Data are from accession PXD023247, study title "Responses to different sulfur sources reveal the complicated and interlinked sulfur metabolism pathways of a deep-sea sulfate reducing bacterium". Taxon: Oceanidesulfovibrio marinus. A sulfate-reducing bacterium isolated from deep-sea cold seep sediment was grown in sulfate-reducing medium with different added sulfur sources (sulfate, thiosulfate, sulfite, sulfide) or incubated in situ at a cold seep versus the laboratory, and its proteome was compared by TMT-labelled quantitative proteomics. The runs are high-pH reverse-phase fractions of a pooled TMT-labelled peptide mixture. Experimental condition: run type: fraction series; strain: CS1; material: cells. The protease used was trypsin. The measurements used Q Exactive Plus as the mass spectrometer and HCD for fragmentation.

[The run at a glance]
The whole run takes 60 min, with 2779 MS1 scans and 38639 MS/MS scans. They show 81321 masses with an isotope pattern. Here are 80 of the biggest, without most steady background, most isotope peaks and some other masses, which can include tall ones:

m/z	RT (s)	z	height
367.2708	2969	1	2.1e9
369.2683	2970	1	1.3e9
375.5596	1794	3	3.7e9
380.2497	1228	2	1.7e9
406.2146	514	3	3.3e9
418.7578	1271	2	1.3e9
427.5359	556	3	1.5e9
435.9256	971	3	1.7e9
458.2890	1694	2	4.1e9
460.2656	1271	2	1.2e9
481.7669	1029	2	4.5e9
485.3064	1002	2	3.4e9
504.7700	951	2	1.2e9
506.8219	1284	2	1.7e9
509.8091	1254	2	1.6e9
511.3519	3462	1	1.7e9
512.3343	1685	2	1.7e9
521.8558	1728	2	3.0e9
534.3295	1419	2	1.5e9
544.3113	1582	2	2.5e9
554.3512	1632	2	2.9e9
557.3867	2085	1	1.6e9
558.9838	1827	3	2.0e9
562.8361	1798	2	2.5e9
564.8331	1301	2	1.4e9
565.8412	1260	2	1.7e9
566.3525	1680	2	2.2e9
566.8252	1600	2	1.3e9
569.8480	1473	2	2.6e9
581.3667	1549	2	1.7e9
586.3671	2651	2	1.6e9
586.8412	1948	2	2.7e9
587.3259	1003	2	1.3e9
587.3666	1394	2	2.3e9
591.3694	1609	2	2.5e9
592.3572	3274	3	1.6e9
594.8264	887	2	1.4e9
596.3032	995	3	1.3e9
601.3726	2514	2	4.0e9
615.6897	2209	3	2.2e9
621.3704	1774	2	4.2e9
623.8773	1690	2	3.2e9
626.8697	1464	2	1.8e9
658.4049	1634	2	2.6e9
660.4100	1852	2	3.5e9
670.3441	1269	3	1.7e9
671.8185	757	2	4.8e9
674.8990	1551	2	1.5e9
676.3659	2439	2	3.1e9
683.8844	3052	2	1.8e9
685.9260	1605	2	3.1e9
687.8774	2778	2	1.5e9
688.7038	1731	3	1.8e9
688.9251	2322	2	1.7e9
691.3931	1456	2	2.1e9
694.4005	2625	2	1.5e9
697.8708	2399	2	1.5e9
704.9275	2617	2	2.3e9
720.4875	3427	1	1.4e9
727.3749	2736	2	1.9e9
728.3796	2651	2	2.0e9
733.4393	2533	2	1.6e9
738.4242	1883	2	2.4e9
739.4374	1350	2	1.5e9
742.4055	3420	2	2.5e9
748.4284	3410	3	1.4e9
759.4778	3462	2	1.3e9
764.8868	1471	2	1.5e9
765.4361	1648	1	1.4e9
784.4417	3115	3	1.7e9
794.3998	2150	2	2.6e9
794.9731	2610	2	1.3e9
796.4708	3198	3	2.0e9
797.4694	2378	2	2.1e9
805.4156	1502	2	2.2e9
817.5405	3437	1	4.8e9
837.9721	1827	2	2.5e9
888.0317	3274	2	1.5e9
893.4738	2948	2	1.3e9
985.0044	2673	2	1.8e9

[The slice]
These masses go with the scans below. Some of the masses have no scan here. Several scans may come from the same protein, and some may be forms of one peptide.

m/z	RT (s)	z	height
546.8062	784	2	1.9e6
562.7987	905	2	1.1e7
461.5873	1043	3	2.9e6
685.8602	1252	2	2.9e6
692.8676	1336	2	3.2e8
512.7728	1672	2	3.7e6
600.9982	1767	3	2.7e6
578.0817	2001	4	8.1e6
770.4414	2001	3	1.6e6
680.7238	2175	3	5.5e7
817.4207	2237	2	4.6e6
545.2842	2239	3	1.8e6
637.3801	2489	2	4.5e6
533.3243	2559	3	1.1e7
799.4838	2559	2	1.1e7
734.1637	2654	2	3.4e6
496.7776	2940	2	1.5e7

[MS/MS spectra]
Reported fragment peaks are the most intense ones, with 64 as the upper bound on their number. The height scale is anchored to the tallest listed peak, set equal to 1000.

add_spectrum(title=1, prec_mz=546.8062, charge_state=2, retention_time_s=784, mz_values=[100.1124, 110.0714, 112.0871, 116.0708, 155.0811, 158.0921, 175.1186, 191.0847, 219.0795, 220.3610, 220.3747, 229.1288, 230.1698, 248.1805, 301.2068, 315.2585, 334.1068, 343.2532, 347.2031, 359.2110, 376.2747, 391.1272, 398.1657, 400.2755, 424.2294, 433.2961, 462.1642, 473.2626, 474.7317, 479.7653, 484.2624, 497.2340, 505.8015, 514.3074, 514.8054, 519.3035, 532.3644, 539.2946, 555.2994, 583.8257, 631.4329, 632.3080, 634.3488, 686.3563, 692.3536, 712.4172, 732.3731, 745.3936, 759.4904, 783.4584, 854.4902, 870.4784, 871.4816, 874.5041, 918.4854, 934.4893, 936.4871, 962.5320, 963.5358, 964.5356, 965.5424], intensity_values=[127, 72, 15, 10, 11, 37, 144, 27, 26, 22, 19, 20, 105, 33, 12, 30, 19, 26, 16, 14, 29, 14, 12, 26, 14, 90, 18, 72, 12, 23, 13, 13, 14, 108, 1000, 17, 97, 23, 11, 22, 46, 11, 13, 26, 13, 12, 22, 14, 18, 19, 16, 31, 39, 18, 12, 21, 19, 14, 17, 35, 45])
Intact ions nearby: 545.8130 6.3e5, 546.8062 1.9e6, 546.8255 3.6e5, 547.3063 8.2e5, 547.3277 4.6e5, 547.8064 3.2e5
Peptide: unidentified

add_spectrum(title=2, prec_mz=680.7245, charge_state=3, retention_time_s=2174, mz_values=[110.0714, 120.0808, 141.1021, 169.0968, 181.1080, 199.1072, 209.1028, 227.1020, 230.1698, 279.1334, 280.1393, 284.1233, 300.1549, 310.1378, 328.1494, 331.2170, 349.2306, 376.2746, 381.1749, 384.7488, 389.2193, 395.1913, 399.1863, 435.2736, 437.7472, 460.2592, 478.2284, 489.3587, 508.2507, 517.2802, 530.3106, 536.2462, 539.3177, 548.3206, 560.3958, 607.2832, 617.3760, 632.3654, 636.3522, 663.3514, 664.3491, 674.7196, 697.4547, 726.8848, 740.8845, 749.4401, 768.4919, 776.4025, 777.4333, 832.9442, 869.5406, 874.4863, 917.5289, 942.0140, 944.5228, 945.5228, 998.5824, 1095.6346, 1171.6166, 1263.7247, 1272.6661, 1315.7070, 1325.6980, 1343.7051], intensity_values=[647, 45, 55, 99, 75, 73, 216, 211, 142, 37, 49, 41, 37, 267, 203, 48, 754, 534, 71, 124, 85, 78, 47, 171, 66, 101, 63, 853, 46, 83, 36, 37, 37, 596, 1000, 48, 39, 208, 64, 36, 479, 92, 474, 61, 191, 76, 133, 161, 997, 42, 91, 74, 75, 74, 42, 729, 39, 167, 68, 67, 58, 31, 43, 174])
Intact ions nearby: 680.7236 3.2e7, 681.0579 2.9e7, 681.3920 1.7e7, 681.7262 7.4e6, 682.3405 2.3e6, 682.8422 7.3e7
Peptide: [+229.1629]-TEGFLPAPETAHAIK[+229.1629] [99%]
From: Tryptophan synthase beta chain (trpB, A0ABX6NIE9)
Ions assigned: 560.3958 y3; 777.4333 b5; 489.3587 y2; 349.2306 y4++; 945.5228 b7; 110.0714 H immonium; 548.3206 y8++; 376.2746 y1; 664.3491 b4; 697.4547 y4; 310.1378 int PET-H2O; 209.1028 int AH; 227.1020 int PE; 632.3654 y10++; 328.1494 int PET; 740.8845 b12++; 1343.7051 b11; 435.2736 y6++; 1095.6346 y8; 776.4025 b13++; 230.1698 tag ion; 768.4919 y5; 384.7488 y5++; 460.2592 b2; 169.0968 int PA; 674.7196 precursor-H2O+++; 869.5406 y6; 517.2802 b3; 395.1913 int PAPE; 749.4401 a5; 917.5289 a7; 181.1080 int AH-CO; 874.4863 b6; 199.1072 int PE-CO; 1171.6166 b9; 1263.7247 y10; 636.3522 a4; 1272.6661 b10; 141.1021 int PA-CO; 280.1393 int AHA; 331.2170 b1; 607.2832 int PETAHA; 399.1863 int APET; 120.0808 F immonium; 1325.6980 b11-H2O; 832.9442 b14++; 998.5824 y7; 536.2462 int PETAH; 539.3177 y8-H2O++; 1315.7070 a11

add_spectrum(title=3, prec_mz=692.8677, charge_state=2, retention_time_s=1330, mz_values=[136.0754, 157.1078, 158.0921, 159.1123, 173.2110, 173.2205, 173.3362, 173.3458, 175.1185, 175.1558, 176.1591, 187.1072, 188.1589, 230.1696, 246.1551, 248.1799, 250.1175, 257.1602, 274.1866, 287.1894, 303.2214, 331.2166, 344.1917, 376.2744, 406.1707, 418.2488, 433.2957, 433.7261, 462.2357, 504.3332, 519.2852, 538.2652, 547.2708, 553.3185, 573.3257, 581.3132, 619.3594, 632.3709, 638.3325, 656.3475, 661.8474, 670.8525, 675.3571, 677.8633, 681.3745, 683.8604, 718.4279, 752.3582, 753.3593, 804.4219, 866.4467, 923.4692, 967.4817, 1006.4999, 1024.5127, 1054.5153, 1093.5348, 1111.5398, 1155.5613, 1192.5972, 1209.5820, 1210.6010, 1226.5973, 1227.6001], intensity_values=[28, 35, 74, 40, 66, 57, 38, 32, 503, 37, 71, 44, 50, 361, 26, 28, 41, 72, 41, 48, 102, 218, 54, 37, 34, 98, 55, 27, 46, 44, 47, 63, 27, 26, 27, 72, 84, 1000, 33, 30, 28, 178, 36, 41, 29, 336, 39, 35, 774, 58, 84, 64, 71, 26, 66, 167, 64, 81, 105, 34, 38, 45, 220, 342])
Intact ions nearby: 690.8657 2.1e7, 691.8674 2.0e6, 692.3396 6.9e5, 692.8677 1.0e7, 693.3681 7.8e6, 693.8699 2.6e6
Peptide: [+229.1629]-TSYGDLGTSVR [99%]
From: a variant or close relative of Flagellin (DQK91_00320, A0A6P1ZKT9)
Ions assigned: 632.3709 y6; 753.3593 b5; 175.1185 y1; 230.1696 tag ion; 683.8604 precursor-H2O++; 331.2166 b1; 1054.5153 y10; 303.2214 a1; 418.2488 b2; 866.4467 b6; 1111.5398 b9; 158.0921 y1-NH3; 581.3132 b3; 257.1602 y2-NH3; 967.4817 y9; 1024.5127 b8; 1093.5348 b9-H2O; 923.4692 b7; 804.4219 y8; 344.1917 y3-NH3; 519.2852 y5; 1210.6010 b10; 187.1072 int SV; 274.1866 y2; 159.1123 int SV-CO; 157.1078 y1-H2O; 1192.5972 b10-H2O; 638.3325 b4; 136.0754 Y immonium; 1006.4999 b8-H2O; 553.3185 a3

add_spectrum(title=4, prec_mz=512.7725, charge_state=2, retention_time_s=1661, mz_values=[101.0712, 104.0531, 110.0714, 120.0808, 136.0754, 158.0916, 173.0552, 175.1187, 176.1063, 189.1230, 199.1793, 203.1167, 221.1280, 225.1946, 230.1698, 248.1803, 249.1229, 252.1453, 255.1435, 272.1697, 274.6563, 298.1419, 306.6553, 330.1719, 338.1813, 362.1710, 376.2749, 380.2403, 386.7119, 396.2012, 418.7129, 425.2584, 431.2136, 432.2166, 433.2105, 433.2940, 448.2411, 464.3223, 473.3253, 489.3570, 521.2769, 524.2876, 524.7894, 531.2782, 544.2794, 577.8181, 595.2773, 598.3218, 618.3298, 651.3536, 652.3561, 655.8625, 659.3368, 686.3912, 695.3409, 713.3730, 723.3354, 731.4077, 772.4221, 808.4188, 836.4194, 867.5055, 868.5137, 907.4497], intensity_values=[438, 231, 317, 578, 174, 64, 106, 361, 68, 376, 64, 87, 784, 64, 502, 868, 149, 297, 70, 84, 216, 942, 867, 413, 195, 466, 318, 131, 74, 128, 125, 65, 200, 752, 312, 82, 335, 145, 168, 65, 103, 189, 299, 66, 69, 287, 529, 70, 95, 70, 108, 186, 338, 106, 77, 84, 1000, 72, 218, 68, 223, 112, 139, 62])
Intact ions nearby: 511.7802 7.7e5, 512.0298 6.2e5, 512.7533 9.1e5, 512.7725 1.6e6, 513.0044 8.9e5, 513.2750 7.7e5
Peptide: [+229.1629]-M[+15.9949]AM[+15.9949]QLLG [98%]
From: Flagellin (DQK91_00320, A0A6P1ZKT9)
Ions assigned: 723.3354 b4; 595.2773 b3; 230.1698 tag ion; 101.0712 Q immonium; 189.1230 y2; 659.3368 b4-CH4SO; 448.2411 b2; 104.0531 M immonium; 836.4194 b5; 772.4221 b5-CH4SO; 695.3409 a4; 808.4188 a5; 531.2782 b3-CH4SO

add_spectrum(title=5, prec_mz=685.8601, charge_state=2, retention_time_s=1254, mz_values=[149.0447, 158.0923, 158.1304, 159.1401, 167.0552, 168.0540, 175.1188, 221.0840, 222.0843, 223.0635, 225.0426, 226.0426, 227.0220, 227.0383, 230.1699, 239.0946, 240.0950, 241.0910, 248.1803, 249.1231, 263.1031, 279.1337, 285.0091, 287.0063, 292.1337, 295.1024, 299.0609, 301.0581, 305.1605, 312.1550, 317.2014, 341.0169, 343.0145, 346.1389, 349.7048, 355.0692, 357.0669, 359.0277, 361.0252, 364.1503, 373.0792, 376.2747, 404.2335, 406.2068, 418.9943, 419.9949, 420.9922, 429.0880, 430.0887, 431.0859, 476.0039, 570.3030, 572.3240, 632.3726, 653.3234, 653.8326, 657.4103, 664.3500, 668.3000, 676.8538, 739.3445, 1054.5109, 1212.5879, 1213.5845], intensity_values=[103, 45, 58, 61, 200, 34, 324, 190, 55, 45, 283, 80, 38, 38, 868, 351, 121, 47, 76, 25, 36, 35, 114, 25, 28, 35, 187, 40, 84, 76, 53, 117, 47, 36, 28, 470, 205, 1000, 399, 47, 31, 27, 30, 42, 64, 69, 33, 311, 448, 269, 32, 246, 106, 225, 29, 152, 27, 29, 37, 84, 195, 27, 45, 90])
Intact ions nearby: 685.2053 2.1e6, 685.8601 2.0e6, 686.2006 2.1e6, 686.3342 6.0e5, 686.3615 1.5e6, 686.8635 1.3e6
Peptide: [+229.1629]-SSYGDLGTSVR [90%]
From: Flagellin (DQK91_00320, A0A6P1ZKT9)
Ions assigned: 230.1699 tag ion; 175.1188 y1; 632.3726 y6; 739.3445 b5; 676.8538 precursor-H2O++; 317.2014 b1; 158.0923 y1-NH3; 404.2335 b2; 1054.5109 y10

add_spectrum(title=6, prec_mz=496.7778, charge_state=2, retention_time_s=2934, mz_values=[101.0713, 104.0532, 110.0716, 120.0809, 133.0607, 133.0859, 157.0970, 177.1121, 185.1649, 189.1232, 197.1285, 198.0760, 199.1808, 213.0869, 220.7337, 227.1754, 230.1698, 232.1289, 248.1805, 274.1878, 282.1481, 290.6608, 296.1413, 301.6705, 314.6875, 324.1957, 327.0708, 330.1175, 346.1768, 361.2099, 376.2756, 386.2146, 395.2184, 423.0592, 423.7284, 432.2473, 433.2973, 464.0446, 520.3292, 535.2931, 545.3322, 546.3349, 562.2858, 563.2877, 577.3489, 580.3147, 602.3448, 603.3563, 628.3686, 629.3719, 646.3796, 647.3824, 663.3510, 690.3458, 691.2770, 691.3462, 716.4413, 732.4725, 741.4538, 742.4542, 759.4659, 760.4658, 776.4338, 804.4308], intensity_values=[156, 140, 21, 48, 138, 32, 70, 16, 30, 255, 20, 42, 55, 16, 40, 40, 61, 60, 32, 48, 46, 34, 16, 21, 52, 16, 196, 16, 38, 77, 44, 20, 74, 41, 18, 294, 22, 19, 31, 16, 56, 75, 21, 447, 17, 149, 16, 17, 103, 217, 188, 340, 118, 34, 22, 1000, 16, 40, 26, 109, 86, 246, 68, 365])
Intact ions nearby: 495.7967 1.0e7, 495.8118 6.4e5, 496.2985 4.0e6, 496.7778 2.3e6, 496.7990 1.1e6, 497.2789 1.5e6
Relative to scan 4, the neutral mass is about 31.99 Da lighter. Recurring here: that scan's y2. Shifted by that mass: scan 4's b3 to 563.2877, b4 to 691.3462, b5 to 804.4308.
Peptide: [+229.1629]-MAMQLLG [80%]; anything else [20%]
From: Flagellin (DQK91_00320, A0A6P1ZKT9), if the peptide is right
Ions assigned: 691.3462 b4; 563.2877 b3; 804.4308 b5; 432.2473 b2; 189.1232 y2; 101.0713 Q immonium; 104.0532 M immonium; 663.3510 a4; 361.2099 b1; 776.4338 a5; 230.1698 tag ion; 199.1808 int LL-CO; 227.1754 int LL; 535.2931 a3

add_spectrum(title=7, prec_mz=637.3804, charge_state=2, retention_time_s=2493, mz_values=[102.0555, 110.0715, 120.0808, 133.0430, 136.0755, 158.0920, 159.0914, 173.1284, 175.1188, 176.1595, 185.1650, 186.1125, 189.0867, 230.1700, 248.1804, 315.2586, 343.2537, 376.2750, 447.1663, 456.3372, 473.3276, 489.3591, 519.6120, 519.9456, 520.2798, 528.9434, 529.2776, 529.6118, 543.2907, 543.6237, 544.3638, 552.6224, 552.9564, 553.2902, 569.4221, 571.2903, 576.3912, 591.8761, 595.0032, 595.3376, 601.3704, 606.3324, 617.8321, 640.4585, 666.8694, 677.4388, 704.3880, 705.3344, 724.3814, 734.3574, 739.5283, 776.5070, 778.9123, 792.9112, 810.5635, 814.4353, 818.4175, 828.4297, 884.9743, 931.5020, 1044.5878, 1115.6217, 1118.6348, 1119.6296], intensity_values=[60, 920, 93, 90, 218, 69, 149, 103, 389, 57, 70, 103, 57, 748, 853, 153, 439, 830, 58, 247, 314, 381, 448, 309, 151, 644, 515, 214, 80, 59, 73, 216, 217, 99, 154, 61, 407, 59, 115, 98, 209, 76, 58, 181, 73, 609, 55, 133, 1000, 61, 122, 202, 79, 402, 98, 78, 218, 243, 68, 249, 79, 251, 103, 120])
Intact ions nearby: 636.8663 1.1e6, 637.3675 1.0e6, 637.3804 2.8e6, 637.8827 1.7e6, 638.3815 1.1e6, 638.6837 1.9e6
Peptide: [+229.1629]-LIIAVAC[+57.0215]ER [99%]
From: DUF116 domain-containing protein (DQK91_04075, A0A6P1ZK71)
Ions assigned: 230.1700 tag ion; 343.2537 b1; 175.1188 y1; 931.5020 y8; 456.3372 b2; 818.4175 y7; 640.4585 b4; 569.4221 b3; 315.2586 a1; 705.3344 y6; 739.5283 b5; 810.5635 b6; 133.0430 C(cam) immonium; 158.0920 y1-NH3; 102.0555 E immonium; 447.1663 y3-NH3

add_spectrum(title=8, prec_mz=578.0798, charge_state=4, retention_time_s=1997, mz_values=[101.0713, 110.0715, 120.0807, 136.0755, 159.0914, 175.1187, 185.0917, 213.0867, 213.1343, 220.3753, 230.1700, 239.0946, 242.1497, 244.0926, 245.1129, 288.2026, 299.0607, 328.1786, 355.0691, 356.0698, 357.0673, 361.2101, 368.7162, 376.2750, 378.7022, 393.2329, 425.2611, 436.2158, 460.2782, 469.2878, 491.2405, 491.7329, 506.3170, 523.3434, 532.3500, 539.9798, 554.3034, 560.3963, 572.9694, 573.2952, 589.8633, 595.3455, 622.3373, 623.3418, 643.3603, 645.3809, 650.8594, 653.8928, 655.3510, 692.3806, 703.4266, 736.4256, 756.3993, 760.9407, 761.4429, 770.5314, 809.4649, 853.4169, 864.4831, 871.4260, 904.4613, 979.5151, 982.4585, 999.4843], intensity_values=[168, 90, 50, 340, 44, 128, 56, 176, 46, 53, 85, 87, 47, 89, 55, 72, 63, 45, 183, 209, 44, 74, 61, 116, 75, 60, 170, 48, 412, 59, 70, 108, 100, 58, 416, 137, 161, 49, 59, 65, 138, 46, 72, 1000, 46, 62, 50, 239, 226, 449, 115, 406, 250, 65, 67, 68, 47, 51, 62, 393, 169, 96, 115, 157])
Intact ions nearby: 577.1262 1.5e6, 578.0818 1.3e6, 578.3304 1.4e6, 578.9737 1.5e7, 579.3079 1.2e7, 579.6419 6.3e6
Peptide: [+229.1629]-YLADPDVQDHRPIALK[+229.1629] [99%]
From: HD domain-containing protein (E8L03_06045, A0ABX6ND55)
Ions assigned: 692.3806 b4; 532.3500 y7++; 136.0755 Y immonium; 653.8928 y9++; 904.4613 b6; 101.0713 Q immonium; 589.8633 y8++; 539.9798 y12+++; 376.2750 y1; 703.4266 y10++; 506.3170 b2; 110.0715 H immonium; 230.1700 tag ion; 770.5314 y5; 761.4429 y11++ isotope; 760.9407 y11++; 645.3809 y9-NH3++; 393.2329 b1; 469.2878 y10+++; 560.3963 y3; 809.4649 y12++
Looks chimeric with: [+229.1629]-MVYLQDTTEHLR (3+, m/z 578.97): 175.1187 y1; 288.2026 y2; 425.2611 y3; 460.2782 b2; 554.3034 y4; 623.3418 b3; 655.3510 y5; 736.4256 b4; 756.3993 y6; 864.4831 b5; 871.4260 y7; 979.5151 b6; 999.4843 y8

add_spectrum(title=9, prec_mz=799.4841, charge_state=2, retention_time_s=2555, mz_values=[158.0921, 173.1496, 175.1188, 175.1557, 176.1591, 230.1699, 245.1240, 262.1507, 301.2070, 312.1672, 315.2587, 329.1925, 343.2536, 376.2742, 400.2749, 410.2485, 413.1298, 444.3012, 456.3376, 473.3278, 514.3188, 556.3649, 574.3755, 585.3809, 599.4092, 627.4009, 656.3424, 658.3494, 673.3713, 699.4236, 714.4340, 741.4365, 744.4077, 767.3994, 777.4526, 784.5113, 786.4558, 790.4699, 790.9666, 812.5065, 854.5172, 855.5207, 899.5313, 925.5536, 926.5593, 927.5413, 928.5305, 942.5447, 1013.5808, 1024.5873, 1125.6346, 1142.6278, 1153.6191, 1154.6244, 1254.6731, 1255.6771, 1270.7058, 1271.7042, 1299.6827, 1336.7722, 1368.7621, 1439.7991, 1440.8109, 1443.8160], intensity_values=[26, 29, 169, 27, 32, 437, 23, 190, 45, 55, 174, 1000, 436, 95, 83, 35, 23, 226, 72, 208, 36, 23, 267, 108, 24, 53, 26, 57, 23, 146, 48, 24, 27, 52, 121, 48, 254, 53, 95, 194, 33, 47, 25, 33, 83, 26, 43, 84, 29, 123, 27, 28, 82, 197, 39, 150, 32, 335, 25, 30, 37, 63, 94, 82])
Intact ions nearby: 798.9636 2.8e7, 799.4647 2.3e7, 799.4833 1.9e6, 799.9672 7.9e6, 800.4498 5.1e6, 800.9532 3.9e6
Peptide: [+229.1629]-LLENLPDTPK[+229.1629] [99%]
From: HD domain-containing protein (E8L03_06045, A0ABX6ND55)
Ions assigned: 230.1699 tag ion; 343.2536 b1; 574.3755 y3; 786.4558 y5; 473.3278 y2; 812.5065 b5; 315.2587 a1; 699.4236 b4; 1024.5873 b7; 585.3809 b3; 790.9666 precursor-NH3++; 376.2742 y1; 456.3376 b2; 790.4699 precursor-H2O++; 784.5113 a5; 1013.5808 y7; 1142.6278 y8; 1125.6346 b8; 899.5313 y6; 556.3649 y3-H2O

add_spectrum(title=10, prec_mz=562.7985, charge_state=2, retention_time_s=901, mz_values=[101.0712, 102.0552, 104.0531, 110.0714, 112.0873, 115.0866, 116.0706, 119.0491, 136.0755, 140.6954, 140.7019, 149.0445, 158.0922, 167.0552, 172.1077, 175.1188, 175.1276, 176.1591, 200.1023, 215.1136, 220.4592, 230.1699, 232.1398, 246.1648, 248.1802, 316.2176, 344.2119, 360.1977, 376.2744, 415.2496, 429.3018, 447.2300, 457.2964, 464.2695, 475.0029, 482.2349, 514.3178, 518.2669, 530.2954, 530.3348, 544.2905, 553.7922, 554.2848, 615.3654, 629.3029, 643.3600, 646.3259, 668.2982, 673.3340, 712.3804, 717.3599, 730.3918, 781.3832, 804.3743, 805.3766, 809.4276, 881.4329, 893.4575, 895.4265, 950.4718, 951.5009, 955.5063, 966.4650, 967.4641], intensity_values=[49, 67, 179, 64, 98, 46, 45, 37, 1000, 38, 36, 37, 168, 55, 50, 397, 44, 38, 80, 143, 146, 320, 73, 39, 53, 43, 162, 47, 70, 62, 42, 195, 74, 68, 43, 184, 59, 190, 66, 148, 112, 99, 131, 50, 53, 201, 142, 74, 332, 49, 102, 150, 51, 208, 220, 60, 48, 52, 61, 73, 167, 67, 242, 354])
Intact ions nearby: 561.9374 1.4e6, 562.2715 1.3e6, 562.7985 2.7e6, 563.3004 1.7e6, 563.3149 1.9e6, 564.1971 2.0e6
Peptide: [+229.1629]-NLGESYGR [99%]
From: a variant or close relative of Flagellin (DQK91_00320, A0A6P1ZKT9)
Ions assigned: 136.0755 Y immonium; 175.1188 y1; 230.1699 tag ion; 643.3600 b4; 482.2349 y4; 158.0922 y1-NH3; 344.2119 b1; 730.3918 b5; 215.1136 y2-NH3; 554.2848 precursor-NH3++; 553.7922 precursor-H2O++; 112.0873 R-NH3 immonium; 457.2964 b2; 668.2982 y6; 232.1398 y2; 950.4718 b7; 102.0552 E immonium; 514.3178 b3; 893.4575 b6; 781.3832 y7; 615.3654 a4; 712.3804 b5-H2O; 316.2176 a1; 429.3018 a2
Looks chimeric with: [+229.1629]-GQEEMYAQASANR (3+, m/z 561.94): 360.1977 y3; 415.2496 b2; 447.2300 y4; 518.2669 y5; 544.2905 b3; 646.3259 y6; 673.3340 b4; 717.3599 y7; 804.3743 b5

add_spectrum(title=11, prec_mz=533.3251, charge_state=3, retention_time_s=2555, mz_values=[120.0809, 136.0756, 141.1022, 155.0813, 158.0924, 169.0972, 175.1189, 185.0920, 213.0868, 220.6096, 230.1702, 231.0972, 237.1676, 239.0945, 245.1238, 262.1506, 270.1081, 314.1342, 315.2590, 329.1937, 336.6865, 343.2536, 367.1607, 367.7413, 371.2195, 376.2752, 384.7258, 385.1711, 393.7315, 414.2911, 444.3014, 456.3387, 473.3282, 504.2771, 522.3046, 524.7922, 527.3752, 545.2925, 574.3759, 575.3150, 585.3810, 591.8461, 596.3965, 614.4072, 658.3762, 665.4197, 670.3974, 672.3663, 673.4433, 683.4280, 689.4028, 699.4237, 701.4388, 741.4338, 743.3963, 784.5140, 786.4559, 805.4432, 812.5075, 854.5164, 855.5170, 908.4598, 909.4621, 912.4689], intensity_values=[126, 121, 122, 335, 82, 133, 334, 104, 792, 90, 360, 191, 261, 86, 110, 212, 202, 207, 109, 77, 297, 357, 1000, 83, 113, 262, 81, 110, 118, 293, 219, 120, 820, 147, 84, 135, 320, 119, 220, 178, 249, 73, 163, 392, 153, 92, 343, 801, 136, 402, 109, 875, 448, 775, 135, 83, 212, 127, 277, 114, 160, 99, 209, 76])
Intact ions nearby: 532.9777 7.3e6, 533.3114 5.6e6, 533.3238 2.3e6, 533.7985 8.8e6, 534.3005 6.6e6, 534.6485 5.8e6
Same neutral mass as scan 9, in a different charge state and at about the same time. Recurring here: scan 9's b2, b3, b4, b5, y1, y2, y3 and y5.
Peptide: [+229.1629]-LLENLPDTPK[+229.1629] [99%]
From: HD domain-containing protein (E8L03_06045, A0ABX6ND55)
Ions assigned: 699.4237 b4; 473.3282 y2; 230.1702 tag ion; 343.2536 b1; 812.5075 b5; 376.2752 y1; 237.1676 y2++; 585.3810 b3; 574.3759 y3; 786.4559 y5; 314.1342 int PDT; 456.3387 b2; 393.7315 y5++; 315.2590 a1; 689.4028 y4; 784.5140 a5; 384.7258 y5-H2O++
Looks chimeric with: [+229.1629]-ITPEAIAPALESR (3+, m/z 532.98): 175.1189 y1; 262.1506 y2; 444.3014 b2; 504.2771 y4; 575.3150 y5; 670.3974 b4; 672.3663 y6; 741.4338 b5; 854.5164 b6

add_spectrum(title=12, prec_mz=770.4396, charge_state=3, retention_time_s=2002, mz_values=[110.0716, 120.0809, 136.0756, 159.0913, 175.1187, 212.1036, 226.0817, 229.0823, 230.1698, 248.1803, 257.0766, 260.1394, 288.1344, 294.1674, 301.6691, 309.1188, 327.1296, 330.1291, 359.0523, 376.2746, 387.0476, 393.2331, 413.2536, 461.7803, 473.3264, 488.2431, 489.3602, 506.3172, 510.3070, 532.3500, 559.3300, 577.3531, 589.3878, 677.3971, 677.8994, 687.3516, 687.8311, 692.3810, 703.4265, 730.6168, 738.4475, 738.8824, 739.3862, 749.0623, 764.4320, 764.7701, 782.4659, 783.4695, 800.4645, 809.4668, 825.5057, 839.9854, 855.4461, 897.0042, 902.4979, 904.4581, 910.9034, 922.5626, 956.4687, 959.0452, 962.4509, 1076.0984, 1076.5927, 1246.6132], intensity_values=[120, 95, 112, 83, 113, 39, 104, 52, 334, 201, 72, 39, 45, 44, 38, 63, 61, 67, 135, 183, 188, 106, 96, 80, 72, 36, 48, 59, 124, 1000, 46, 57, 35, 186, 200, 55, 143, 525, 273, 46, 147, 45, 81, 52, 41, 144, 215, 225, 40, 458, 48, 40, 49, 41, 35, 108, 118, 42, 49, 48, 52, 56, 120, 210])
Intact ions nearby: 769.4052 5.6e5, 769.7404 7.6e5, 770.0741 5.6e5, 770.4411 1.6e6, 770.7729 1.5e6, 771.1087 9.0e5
Same neutral mass as scan 8, at another charge and at about the same time. Shared peaks include scan 8's b1, b2, b4, b6, y1, y7++, y10++ and y12++.
Peptide: [+229.1629]-YLADPDVQDHRPIALK[+229.1629] [99%]
From: HD domain-containing protein (E8L03_06045, A0ABX6ND55)
Ions assigned: 532.3500 y7++; 692.3810 b4; 809.4668 y12++; 230.1698 tag ion; 703.4265 y10++; 1246.6132 b9; 376.2746 y1; 110.0716 H immonium; 136.0756 Y immonium; 904.4581 b6; 393.2331 b1; 506.3172 b2; 577.3531 b3; 959.0452 y15++; 489.3602 y2; 294.1674 int HR; 764.4320 precursor-H2O+++; 800.4645 y12-H2O++; 902.4979 y14++

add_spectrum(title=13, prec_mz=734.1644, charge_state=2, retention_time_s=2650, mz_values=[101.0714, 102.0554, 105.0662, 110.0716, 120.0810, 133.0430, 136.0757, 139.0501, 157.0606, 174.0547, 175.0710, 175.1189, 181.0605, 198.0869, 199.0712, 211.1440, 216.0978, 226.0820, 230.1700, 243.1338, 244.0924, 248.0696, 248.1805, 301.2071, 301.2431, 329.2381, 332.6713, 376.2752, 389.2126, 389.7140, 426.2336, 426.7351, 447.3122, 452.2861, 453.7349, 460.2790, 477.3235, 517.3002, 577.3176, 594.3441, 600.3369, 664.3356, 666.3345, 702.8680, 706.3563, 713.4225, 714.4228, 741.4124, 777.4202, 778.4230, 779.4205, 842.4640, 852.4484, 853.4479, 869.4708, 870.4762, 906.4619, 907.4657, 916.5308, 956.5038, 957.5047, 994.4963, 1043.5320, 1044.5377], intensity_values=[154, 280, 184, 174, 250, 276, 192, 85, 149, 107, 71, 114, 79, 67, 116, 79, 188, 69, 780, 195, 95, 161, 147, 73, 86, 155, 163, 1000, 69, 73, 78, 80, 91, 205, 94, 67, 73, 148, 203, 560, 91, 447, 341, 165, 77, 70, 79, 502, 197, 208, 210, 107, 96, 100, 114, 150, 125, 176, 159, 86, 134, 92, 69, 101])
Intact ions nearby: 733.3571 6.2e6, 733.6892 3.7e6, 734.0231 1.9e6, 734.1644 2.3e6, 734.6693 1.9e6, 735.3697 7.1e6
Peptide: no peptide assigned

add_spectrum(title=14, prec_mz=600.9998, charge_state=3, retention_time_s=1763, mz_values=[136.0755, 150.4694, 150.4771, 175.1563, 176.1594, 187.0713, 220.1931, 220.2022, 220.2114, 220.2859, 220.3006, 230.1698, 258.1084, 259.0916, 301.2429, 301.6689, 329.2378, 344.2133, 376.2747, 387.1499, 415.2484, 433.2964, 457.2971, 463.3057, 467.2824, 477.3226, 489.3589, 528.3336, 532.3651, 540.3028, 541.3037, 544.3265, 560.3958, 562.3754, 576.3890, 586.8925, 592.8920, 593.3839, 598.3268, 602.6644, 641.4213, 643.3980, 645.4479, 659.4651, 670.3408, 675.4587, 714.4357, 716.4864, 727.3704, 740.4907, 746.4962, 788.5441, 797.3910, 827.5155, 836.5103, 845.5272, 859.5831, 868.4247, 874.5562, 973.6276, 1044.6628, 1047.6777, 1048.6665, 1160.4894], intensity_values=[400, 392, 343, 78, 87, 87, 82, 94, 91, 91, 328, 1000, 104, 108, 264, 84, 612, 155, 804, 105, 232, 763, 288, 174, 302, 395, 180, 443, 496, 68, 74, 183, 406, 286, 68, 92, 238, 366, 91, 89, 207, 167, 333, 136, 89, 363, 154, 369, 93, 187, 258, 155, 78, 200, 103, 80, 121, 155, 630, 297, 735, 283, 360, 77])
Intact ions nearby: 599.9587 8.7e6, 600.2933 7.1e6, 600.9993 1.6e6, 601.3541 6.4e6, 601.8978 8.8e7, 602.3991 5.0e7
Peptide: [+229.1629]-TSYESAPPYVTK[+229.1629] [75%]; anything else [25%]
From: Cupin domain-containing protein (DQK91_19890, A0A6P1ZCH7), if the peptide is right
Ions assigned: 230.1698 tag ion; 376.2747 y1; 136.0755 Y immonium; 477.3226 y2; 467.2824 y6++; 868.4247 b6; 836.5103 y5; 727.3704 y11-NH3++; 797.3910 b5; 576.3890 y3

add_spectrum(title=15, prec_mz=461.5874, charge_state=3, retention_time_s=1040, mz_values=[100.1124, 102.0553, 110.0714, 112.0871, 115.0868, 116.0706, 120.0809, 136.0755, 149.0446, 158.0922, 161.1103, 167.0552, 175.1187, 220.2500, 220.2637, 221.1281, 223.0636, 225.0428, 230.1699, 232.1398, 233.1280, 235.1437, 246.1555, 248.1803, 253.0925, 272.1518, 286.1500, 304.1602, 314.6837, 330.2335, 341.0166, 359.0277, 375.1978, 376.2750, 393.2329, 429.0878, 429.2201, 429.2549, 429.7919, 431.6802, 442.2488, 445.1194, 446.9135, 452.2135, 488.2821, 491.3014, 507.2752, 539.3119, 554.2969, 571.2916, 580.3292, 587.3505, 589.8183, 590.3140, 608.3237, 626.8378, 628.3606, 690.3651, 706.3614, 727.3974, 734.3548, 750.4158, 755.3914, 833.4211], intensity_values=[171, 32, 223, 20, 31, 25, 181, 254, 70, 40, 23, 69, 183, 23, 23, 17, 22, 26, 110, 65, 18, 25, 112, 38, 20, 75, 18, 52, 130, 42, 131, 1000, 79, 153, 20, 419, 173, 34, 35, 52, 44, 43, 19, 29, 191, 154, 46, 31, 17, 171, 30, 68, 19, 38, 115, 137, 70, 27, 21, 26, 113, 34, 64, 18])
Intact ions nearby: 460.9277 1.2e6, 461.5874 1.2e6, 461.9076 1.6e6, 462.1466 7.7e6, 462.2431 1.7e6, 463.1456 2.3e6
Peptide: [+229.1629]-YNTFHDK[+229.1629] [99%]
From: HD domain-containing protein (E8L03_06045, A0ABX6ND55)
Ions assigned: 136.0755 Y immonium; 110.0714 H immonium; 120.0809 F immonium; 491.3014 y2; 376.2750 y1; 314.6837 y3++; 608.3237 b3; 246.1555 y2++; 230.1699 tag ion; 628.3606 y3; 755.3914 b4; 507.2752 b2; 590.3140 b3-H2O; 580.3292 a3; 727.3974 a4; 393.2329 b1

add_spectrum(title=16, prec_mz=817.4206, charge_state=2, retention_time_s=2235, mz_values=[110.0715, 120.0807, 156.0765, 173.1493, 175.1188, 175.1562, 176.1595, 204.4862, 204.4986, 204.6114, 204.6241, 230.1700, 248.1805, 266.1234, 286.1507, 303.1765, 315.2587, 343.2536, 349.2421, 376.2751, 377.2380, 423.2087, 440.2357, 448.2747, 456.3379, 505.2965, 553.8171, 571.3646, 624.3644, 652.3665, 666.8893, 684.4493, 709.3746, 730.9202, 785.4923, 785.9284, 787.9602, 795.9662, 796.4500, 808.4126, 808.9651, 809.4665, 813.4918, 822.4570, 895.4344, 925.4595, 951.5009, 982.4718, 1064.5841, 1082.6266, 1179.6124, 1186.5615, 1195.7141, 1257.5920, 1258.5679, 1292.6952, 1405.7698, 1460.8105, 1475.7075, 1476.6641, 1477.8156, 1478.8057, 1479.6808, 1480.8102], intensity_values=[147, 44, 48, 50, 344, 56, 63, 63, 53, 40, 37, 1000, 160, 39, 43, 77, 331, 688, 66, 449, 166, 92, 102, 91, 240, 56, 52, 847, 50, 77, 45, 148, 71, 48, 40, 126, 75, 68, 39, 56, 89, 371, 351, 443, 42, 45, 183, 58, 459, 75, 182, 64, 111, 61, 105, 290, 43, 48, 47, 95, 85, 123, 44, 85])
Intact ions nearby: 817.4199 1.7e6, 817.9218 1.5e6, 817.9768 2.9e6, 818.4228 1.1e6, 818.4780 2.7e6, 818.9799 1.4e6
Peptide: [+229.1629]-FAGFSGESMDK[+229.1629] [90%]
From: Uncharacterized protein (E8L03_08200, A0ABX6NE75)
Ions assigned: 230.1700 tag ion; 376.2751 y1; 377.2380 b1; 1258.5679 b10; 448.2747 b2; 652.3665 b4; 709.3746 y4; 349.2421 a1; 1186.5615 y9; 1257.5920 y10; 982.4718 y7; 505.2965 b3; 808.4126 precursor-H2O++; 925.4595 b7; 120.0807 F immonium; 895.4344 y6
Looks chimeric with: [+229.1629]-ILDIEPTAIHQR (2+, m/z 817.98): 175.1188 y1; 303.1765 y2; 440.2357 y3; 456.3379 b2; 571.3646 b3; 684.4493 b4; 813.4918 b5; 822.4570 y7; 951.5009 y8; 1064.5841 y9; 1082.6266 b8; 1179.6124 y10; 1195.7141 b9; 1292.6952 y11

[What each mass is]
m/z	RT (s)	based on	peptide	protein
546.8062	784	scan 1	no label	-
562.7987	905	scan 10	[+229.1629]-NLGESYGR	a variant or close relative of Flagellin (A0A6P1ZKT9)
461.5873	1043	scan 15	[+229.1629]-YNTFHDK[+229.1629]	HD domain-containing protein (A0ABX6ND55)
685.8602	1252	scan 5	[+229.1629]-SSYGDLGTSVR	Flagellin (A0A6P1ZKT9)
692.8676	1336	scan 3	[+229.1629]-TSYGDLGTSVR	a variant or close relative of Flagellin (A0A6P1ZKT9)
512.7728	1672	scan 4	[+229.1629]-M[+15.9949]AM[+15.9949]QLLG	Flagellin (A0A6P1ZKT9)
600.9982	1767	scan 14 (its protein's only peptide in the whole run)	[+229.1629]-TSYESAPPYVTK[+229.1629] (uncertain)	Cupin domain-containing protein (A0A6P1ZCH7), if the peptide is right (rests on one peptide)
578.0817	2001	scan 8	[+229.1629]-YLADPDVQDHRPIALK[+229.1629]	HD domain-containing protein (A0ABX6ND55)
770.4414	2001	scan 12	[+229.1629]-YLADPDVQDHRPIALK[+229.1629]	HD domain-containing protein (A0ABX6ND55)
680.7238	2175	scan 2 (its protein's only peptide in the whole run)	[+229.1629]-TEGFLPAPETAHAIK[+229.1629]	trpB (rests on one peptide)
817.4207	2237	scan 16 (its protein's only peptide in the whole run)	[+229.1629]-FAGFSGESMDK[+229.1629]	Uncharacterized protein (A0ABX6NE75) (rests on one peptide)
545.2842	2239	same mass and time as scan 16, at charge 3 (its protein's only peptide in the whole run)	[+229.1629]-FAGFSGESMDK[+229.1629]	Uncharacterized protein (A0ABX6NE75) (rests on one peptide)
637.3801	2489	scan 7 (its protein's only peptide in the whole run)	[+229.1629]-LIIAVAC[+57.0215]ER	DUF116 domain-containing protein (A0A6P1ZK71) (rests on one peptide)
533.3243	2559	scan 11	[+229.1629]-LLENLPDTPK[+229.1629]	HD domain-containing protein (A0ABX6ND55)
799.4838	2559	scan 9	[+229.1629]-LLENLPDTPK[+229.1629]	HD domain-containing protein (A0ABX6ND55)
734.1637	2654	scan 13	no label	-
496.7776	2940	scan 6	[+229.1629]-MAMQLLG (uncertain)	Flagellin (A0A6P1ZKT9), if the peptide is right

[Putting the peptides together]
- Scans 3, 4, 5 and 10: 4 peptides of Flagellin (DQK91_00320, A0A6P1ZKT9) or of its close relatives. Scan 6 may belong here too.
- Scans 8, 9, 11, 12 and 15: 3 peptides of HD domain-containing protein (E8L03_06045, A0ABX6ND55). These scans cover residues 79-94, 153-159 and 307-316 of its 341 residues.